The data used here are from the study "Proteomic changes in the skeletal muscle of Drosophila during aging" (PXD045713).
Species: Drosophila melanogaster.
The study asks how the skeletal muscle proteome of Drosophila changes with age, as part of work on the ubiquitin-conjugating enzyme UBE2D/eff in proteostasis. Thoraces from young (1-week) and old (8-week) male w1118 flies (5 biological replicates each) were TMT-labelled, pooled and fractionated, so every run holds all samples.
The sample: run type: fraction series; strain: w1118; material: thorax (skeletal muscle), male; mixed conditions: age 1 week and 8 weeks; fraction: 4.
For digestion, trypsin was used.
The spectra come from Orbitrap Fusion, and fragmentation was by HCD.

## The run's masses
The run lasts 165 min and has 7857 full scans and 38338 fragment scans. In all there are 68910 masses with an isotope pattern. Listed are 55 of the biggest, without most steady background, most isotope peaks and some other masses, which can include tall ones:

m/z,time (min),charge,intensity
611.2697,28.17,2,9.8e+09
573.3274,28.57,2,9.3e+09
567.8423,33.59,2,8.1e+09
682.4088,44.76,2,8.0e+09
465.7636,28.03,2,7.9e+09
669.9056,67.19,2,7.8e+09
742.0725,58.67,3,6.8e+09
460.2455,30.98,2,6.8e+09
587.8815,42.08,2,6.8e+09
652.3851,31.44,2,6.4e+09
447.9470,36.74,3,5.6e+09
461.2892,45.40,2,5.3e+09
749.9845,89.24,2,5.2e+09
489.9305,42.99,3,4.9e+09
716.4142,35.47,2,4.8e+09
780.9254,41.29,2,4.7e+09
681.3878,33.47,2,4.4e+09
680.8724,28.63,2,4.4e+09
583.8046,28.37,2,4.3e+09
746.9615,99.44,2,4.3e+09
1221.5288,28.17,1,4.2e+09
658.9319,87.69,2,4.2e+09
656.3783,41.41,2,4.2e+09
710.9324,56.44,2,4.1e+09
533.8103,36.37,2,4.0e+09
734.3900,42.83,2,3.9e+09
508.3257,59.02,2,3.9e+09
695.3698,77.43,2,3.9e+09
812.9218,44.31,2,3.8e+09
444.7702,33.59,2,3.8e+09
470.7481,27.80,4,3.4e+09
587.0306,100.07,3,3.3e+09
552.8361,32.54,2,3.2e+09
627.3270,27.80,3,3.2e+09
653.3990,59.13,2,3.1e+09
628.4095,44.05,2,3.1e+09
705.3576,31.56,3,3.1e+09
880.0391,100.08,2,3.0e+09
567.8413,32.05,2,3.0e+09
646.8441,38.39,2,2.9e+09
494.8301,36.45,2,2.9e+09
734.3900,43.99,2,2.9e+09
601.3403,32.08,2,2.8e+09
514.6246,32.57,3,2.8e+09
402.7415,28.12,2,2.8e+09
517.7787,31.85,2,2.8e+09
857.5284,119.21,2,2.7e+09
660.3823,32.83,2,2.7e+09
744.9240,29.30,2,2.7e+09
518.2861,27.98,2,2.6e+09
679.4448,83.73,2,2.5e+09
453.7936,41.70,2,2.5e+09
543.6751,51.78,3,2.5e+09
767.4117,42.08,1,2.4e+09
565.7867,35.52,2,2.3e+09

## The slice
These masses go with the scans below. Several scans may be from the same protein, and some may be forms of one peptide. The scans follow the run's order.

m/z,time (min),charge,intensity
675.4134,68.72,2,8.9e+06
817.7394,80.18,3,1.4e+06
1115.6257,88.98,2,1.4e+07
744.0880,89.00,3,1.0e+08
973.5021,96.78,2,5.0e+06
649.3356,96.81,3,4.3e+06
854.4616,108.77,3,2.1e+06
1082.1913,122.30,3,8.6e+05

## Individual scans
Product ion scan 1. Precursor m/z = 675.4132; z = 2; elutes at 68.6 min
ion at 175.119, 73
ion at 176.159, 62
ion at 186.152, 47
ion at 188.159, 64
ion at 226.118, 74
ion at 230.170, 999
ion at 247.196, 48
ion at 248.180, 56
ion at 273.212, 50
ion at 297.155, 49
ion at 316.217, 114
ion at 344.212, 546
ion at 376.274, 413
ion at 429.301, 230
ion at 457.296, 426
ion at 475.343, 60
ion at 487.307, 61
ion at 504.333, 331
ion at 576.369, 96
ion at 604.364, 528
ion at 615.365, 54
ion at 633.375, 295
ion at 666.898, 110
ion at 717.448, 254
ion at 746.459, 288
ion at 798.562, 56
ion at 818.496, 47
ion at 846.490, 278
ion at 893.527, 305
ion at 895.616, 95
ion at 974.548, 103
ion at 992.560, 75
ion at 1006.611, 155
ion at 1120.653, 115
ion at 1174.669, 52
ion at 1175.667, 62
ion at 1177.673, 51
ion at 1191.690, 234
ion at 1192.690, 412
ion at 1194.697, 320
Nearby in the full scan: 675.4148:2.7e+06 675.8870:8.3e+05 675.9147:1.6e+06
What it could be:
1) [TMT6plex]-NLFLEQK[TMT6plex] [99%]
Fragment ions: whole tag 230.170 | a1 316.217 | b1 344.212 | y1 376.274 | a2 429.301 | b2 457.296 | y2-NH3 487.307 | y2 504.333 | a3 576.369 | b3 604.364 | y3-H2O 615.365 | y3 633.375 | parent-NH3^2 666.898 | b4 717.448 | y4 746.459 | a5 818.496 | b5 846.490 | y5 893.527 | b6 974.548 | y6 1006.611

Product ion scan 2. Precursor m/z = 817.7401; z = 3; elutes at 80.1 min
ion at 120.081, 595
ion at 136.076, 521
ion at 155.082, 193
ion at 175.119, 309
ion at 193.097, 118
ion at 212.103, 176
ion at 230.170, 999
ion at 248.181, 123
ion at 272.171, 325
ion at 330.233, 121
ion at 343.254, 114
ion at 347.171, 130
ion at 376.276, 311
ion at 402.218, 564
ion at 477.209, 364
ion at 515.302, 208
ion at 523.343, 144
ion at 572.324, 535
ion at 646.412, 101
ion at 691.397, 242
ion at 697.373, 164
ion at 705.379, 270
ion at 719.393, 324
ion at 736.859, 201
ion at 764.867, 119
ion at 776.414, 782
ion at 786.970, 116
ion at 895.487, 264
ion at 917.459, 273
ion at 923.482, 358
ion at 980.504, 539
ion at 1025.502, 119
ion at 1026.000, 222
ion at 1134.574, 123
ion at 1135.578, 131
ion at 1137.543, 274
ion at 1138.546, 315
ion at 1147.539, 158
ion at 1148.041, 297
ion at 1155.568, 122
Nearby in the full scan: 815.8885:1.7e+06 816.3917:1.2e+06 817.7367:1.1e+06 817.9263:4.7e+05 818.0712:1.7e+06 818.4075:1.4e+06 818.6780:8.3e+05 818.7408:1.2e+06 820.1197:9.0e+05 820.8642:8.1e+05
What it could be:
1) [TMT6plex]-GDLGFGFGPGYGYGYGQTRPR [99%]
Fragment ions: imm F 120.081 | imm Y 136.076 | internal GP 155.082 | y1 175.119 | internal GPG 212.103 | whole tag 230.170 | y2 272.171 | b2 402.218 | b3 515.302 | b4 572.324 | a5 691.397 | y6-NH3 697.373 | b5 719.393 | y14^2 764.867 | b6 776.414 | a7 895.487 | y8-NH3 917.459 | b7 923.482 | b8 980.504 | y19^2 1025.502 | y19^2+i 1026.000 | b10 1134.574 | b10+i 1135.578 | y10-NH3 1137.543 | y10-NH3+i 1138.546

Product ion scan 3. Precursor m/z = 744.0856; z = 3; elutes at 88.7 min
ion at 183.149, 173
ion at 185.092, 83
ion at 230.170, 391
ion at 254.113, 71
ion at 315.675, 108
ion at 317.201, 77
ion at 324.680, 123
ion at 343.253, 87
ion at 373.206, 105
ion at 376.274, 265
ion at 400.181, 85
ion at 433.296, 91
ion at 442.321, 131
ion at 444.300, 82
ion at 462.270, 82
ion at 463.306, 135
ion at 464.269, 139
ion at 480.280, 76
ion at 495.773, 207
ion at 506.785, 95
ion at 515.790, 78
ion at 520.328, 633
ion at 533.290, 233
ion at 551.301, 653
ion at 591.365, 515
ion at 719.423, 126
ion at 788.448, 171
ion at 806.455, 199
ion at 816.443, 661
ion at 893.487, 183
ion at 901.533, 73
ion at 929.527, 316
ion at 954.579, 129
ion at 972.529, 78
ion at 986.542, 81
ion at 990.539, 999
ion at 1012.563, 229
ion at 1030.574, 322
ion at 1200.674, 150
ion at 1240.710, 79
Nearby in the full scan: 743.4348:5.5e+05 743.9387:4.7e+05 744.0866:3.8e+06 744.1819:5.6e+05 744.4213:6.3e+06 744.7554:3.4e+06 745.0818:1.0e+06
What it could be:
1) [TMT6plex]-SFSPPALTPIPSSQAGSK[TMT6plex] [99%]
Fragment ions: internal SP 185.092 | whole tag 230.170 | b1 317.201 | y1 376.274 | internal PSSQ 400.181 | y2 463.306 | b2 464.269 | internal PPALT 480.280 | y8^2 495.773 | y3 520.328 | b3-H2O 533.290 | b3 551.301 | y4 591.365 | y5 719.423 | y6-H2O 788.448 | y6 806.455 | b6 816.443 | y7 893.487 | a7 901.533 | b7 929.527 | y8-H2O 972.529 | y8 990.539 | b8-H2O 1012.563 | b8 1030.574 | y10 1200.674 | b10 1240.710

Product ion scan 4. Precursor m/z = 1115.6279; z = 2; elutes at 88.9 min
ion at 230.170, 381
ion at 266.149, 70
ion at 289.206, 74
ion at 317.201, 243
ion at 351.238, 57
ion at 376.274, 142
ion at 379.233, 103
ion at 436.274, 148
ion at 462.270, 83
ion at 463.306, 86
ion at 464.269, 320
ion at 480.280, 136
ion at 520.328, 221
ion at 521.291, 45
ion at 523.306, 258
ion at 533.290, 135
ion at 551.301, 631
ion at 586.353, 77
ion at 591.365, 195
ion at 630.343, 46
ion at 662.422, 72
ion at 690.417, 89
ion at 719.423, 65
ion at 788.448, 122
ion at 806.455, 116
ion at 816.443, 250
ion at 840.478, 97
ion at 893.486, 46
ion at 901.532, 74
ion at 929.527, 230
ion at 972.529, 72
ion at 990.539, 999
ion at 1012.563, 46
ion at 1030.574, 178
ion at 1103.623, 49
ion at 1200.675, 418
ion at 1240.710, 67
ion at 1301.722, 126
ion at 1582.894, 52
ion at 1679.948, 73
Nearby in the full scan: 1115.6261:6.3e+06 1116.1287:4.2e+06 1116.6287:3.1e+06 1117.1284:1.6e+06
The same neutral mass as scan 3, in a different charge state and at about the same time. The peaks in common include scan 3's y2, y3, y4, y5, y6, y7, y8 and y10.
What it could be:
1) [TMT6plex]-SFSPPALTPIPSSQAGSK[TMT6plex] [99%]
Fragment ions: whole tag 230.170 | internal PPA 266.149 | a1 289.206 | b1 317.201 | y1 376.274 | internal PPAL 379.233 | a2 436.274 | y2 463.306 | b2 464.269 | internal PPALT 480.280 | y3 520.328 | a3 523.306 | b3-H2O 533.290 | b3 551.301 | y4 591.365 | b4-H2O 630.343 | y5 719.423 | y6-H2O 788.448 | y6 806.455 | b6 816.443 | y15^2 840.478 | y7 893.486 | a7 901.532 | b7 929.527 | y8-H2O 972.529 | y8 990.539 | b8-H2O 1012.563 | b8 1030.574 | y9 1103.623 | y10 1200.675 | b10 1240.710 | y11 1301.722 | y14 1582.894 | y15 1679.948

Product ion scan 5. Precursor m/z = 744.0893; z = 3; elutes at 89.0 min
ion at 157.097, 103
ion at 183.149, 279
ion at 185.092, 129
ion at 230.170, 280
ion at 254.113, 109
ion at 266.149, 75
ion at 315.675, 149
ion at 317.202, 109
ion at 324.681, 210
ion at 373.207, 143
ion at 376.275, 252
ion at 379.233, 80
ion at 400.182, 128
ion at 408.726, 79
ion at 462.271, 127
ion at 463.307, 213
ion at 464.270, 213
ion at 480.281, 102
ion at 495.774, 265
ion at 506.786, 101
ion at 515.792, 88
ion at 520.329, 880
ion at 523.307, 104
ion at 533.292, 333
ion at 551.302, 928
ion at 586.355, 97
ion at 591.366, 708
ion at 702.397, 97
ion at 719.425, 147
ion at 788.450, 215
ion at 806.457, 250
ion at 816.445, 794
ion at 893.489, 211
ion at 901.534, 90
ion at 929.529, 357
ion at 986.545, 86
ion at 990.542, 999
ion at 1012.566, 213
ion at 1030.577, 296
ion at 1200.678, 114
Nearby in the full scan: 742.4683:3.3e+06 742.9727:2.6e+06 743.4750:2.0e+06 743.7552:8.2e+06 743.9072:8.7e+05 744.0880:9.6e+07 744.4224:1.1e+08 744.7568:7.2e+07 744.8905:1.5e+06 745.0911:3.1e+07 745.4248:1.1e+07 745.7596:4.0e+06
The same neutral mass as scan 4, at another charge and at about the same time. Shared peaks include scan 4's y2, y3, y4, y5, y6, y7, y8 and y10.
What it could be:
1) [TMT6plex]-SFSPPALTPIPSSQAGSK[TMT6plex] [99%]
Fragment ions: internal SP-CO 157.097 | internal SP 185.092 | whole tag 230.170 | internal PPA 266.149 | b1 317.202 | y1 376.275 | internal PPAL 379.233 | internal PSSQ 400.182 | y2 463.307 | b2 464.270 | internal PPALT 480.281 | y8^2 495.774 | y3 520.329 | a3 523.307 | b3-H2O 533.292 | b3 551.302 | y4 591.366 | y5-NH3 702.397 | y5 719.425 | y6-H2O 788.450 | y6 806.457 | b6 816.445 | y7 893.489 | a7 901.534 | b7 929.529 | y8 990.542 | b8-H2O 1012.566 | b8 1030.577 | y10 1200.678

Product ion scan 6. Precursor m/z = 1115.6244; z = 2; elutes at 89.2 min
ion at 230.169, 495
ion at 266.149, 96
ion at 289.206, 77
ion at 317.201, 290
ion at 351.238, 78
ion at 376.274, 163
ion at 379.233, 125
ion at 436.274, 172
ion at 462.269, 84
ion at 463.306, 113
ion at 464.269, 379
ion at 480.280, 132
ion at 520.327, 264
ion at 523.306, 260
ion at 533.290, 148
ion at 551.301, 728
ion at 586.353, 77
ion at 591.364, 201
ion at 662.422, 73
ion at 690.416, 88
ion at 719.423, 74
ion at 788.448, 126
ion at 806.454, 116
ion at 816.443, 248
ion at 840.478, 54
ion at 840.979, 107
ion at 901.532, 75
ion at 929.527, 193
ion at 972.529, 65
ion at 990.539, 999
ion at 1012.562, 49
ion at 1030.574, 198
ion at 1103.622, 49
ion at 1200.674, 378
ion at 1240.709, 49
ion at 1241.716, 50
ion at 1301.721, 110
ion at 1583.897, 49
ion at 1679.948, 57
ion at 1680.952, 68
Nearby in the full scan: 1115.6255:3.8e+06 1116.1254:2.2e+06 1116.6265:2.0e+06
The same neutral mass as scan 3, in a different charge state and at about the same time. Recurring here: that scan's y1, y2, y3, y4, y5, y6, y8 and y10.
What it could be:
1) [TMT6plex]-SFSPPALTPIPSSQAGSK[TMT6plex] [99%]
Fragment ions: whole tag 230.169 | internal PPA 266.149 | a1 289.206 | b1 317.201 | y1 376.274 | internal PPAL 379.233 | a2 436.274 | y2 463.306 | b2 464.269 | internal PPALT 480.280 | y3 520.327 | a3 523.306 | b3-H2O 533.290 | b3 551.301 | y4 591.364 | y5 719.423 | y6-H2O 788.448 | y6 806.454 | b6 816.443 | y15^2 840.478 | y15^2+i 840.979 | a7 901.532 | b7 929.527 | y8-H2O 972.529 | y8 990.539 | b8-H2O 1012.562 | b8 1030.574 | y9 1103.622 | y10 1200.674 | b10 1240.709 | b10+i 1241.716 | y11 1301.721 | y15 1679.948 | y15+i 1680.952

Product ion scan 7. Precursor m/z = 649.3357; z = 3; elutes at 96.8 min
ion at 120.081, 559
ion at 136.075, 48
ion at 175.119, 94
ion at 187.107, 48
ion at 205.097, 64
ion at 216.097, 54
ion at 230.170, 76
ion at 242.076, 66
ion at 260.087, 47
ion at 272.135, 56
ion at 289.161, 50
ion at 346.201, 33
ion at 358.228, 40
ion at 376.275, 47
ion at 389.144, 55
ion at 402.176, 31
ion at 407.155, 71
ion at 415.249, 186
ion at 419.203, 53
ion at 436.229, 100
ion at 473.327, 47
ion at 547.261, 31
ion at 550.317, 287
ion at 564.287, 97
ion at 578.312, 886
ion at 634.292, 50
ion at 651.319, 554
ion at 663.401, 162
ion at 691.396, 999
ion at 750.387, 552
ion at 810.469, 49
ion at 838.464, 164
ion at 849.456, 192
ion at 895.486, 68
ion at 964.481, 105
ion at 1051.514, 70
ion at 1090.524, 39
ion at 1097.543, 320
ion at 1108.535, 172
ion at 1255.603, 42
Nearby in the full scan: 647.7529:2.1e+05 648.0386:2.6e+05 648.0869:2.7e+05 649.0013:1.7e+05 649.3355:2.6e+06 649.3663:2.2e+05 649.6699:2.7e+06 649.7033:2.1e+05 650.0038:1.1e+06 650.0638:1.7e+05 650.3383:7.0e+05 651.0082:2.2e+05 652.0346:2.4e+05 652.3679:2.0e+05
What it could be:
1) [TMT6plex]-GAGYLFGSDVVSQFNR [99%]
Fragment ions: imm F 120.081 | imm Y 136.075 | y1 175.119 | internal VS 187.107 | internal FG 205.097 | internal SQ 216.097 | whole tag 230.170 | internal GSD-H2O 242.076 | internal GSD 260.087 | y2-NH3 272.135 | y2 289.161 | b2 358.228 | internal FGSD 407.155 | b3 415.249 | y3-NH3 419.203 | y3 436.229 | y4-NH3 547.261 | a4 550.317 | y4 564.287 | b4 578.312 | y5-NH3 634.292 | y5 651.319 | a5 663.401 | b5 691.396 | y6 750.387 | a6 810.469 | b6 838.464 | y7 849.456 | b7 895.486 | y8 964.481 | y9 1051.514 | y10-H2O 1090.524 | b9 1097.543 | y10 1108.535 | y11 1255.603

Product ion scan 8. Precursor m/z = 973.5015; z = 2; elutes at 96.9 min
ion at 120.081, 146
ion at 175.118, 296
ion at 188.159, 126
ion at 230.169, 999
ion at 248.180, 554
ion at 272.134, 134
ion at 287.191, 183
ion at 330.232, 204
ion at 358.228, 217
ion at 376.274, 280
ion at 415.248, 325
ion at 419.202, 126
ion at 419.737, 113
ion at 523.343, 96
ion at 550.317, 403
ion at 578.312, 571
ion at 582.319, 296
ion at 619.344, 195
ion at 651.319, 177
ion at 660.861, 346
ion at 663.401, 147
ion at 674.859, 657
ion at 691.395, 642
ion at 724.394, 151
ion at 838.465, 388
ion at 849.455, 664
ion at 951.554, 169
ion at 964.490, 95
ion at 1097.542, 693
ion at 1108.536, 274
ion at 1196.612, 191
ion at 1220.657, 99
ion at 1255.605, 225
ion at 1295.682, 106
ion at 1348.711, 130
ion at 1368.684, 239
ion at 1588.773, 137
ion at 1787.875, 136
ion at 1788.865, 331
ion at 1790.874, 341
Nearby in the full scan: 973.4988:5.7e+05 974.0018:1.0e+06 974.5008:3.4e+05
Same neutral mass as scan 7, at another charge and at about the same time. Recurring here: that scan's b6, b9, y1, y5, y7, y8, y10 and y11.
What it could be:
1) [TMT6plex]-GAGYLFGSDVVSQFNR [99%]
Fragment ions: imm F 120.081 | y1 175.118 | whole tag 230.169 | y2-NH3 272.134 | b1 287.191 | a2 330.232 | b2 358.228 | b3 415.248 | y3-NH3 419.202 | a4 550.317 | b4 578.312 | y5 651.319 | a5 663.401 | b5 691.395 | b6 838.465 | y7 849.455 | y8 964.490 | b9 1097.542 | y10 1108.536 | b10 1196.612 | y11 1255.605 | b11 1295.682 | y12 1368.684 | y14 1588.773

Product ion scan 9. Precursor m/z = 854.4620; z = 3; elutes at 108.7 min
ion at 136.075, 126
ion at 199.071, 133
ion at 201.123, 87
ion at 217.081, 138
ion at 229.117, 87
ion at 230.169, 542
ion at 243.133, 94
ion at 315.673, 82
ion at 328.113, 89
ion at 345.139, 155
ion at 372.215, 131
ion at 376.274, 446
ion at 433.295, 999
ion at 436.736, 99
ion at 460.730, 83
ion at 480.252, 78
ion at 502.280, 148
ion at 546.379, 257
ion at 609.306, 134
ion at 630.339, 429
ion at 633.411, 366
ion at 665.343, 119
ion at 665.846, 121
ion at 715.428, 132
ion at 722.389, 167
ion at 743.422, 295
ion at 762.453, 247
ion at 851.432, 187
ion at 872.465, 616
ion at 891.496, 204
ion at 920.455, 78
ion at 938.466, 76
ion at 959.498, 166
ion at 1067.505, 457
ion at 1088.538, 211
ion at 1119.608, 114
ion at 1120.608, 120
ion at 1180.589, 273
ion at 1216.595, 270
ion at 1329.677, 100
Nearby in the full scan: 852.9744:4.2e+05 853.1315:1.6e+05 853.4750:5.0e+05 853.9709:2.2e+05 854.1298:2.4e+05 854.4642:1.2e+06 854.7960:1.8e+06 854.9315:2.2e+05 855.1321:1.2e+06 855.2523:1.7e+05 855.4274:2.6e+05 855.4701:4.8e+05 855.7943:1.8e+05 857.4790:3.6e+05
What it could be:
1) [TMT6plex]-SGQQLESEQLIDLEESIGK[TMT6plex] [99%]
Fragment ions: internal ES-H2O 199.071 | internal SI 201.123 | internal ES 217.081 | internal ID 229.117 | whole tag 230.169 | internal LE 243.133 | internal SEQ 345.139 | y1 376.274 | y2 433.295 | b3 502.280 | y3 546.379 | b4 630.339 | y4 633.411 | a5 715.428 | b5 743.422 | y5 762.453 | b6 872.465 | y6 891.496 | b7 959.498 | b8 1088.538 | y8 1119.608 | y8+i 1120.608 | b9 1216.595 | b10 1329.677

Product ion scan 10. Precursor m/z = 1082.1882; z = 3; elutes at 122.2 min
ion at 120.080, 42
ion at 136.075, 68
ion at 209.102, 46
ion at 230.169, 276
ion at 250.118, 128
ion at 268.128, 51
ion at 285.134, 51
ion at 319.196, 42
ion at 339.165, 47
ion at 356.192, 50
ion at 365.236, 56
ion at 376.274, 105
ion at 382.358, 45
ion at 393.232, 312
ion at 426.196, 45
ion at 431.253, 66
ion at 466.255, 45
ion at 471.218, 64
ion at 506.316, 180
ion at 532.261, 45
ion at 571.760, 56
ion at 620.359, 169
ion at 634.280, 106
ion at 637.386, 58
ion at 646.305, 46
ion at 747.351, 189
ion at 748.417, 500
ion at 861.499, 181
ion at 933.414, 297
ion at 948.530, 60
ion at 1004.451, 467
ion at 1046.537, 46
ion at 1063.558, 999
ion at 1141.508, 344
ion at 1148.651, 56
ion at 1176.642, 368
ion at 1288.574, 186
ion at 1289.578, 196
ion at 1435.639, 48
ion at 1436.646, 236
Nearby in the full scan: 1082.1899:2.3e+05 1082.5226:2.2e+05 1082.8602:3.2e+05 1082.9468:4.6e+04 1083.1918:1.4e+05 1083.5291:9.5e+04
What it could be:
1) [TMT6plex]-YINQLSDLPSTANYFFHAGETNWNGR [99%]
Fragment ions: imm F 120.080 | imm Y 136.075 | internal HA 209.102 | whole tag 230.169 | internal FH 285.134 | internal INQ 356.192 | a1 365.236 | b1 393.232 | internal PSTAN 471.218 | b2 506.316 | y4 532.261 | b3 620.359 | internal PSTANY 634.280 | y5 646.305 | y6 747.351 | b4 748.417 | b5 861.499 | y8 933.414 | b6 948.530 | y9 1004.451 | b7-NH3 1046.537 | b7 1063.558 | y10 1141.508 | a8 1148.651 | b8 1176.642 | y11 1288.574 | y11+i 1289.578 | y12 1435.639

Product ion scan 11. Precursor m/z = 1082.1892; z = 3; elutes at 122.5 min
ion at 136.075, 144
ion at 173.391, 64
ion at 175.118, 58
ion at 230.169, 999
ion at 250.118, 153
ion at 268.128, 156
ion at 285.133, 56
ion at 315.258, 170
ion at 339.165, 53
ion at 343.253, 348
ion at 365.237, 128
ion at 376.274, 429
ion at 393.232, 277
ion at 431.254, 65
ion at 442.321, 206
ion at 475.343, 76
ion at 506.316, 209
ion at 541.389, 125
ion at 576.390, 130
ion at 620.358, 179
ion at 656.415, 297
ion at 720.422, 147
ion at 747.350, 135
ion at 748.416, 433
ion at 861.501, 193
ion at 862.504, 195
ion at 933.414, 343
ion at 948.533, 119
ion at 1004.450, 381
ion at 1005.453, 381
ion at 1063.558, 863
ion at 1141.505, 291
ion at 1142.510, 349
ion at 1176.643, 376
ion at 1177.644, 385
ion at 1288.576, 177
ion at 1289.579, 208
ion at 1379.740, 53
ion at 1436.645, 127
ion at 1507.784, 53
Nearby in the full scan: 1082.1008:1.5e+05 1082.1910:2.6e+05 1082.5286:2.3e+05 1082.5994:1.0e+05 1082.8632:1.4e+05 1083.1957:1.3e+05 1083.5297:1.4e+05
The same precursor as scan 10 and at about the same time. The peaks in common include scan 10's b6, b7, b8, y6, y8, y9, y10 and y11.
What it could be:
1) [TMT6plex]-YINQLSDLPSTANYFFHAGETNWNGR [99%]
Fragment ions: imm Y 136.075 | y1 175.118 | whole tag 230.169 | internal FH 285.133 | a1 365.237 | b1 393.232 | b2 506.316 | b3 620.358 | a4 720.422 | y6 747.350 | b4 748.416 | b5 861.501 | b5+i 862.504 | y8 933.414 | b6 948.533 | y9 1004.450 | y9+i 1005.453 | b7 1063.558 | y10 1141.505 | y10+i 1142.510 | b8 1176.643 | b8+i 1177.644 | y11 1288.576 | y11+i 1289.579

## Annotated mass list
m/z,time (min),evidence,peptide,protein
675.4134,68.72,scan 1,[TMT6plex]-NLFLEQK[TMT6plex],Golgin245
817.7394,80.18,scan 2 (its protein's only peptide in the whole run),[TMT6plex]-GDLGFGFGPGYGYGYGQTRPR,IP13321p (Q9W4C1) (rests on one peptide)
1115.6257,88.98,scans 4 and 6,[TMT6plex]-SFSPPALTPIPSSQAGSK[TMT6plex],"Uncharacterized protein, isoform L (H9XVM9)"
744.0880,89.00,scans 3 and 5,[TMT6plex]-SFSPPALTPIPSSQAGSK[TMT6plex],"Uncharacterized protein, isoform L (H9XVM9)"
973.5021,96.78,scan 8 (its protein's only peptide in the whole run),[TMT6plex]-GAGYLFGSDVVSQFNR,Pp4-19C (rests on one peptide)
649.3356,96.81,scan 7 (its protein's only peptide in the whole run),[TMT6plex]-GAGYLFGSDVVSQFNR,Pp4-19C (rests on one peptide)
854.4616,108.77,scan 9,[TMT6plex]-SGQQLESEQLIDLEESIGK[TMT6plex],Golgin245
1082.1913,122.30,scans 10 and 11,[TMT6plex]-YINQLSDLPSTANYFFHAGETNWNGR,Adgf-D

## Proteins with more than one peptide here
- Scans 1 and 9: 2 peptides of Golgin-245 (Golgin245, Q9W1R3). These scans cover residues 254-272 and 1386-1392 of its 1489 residues.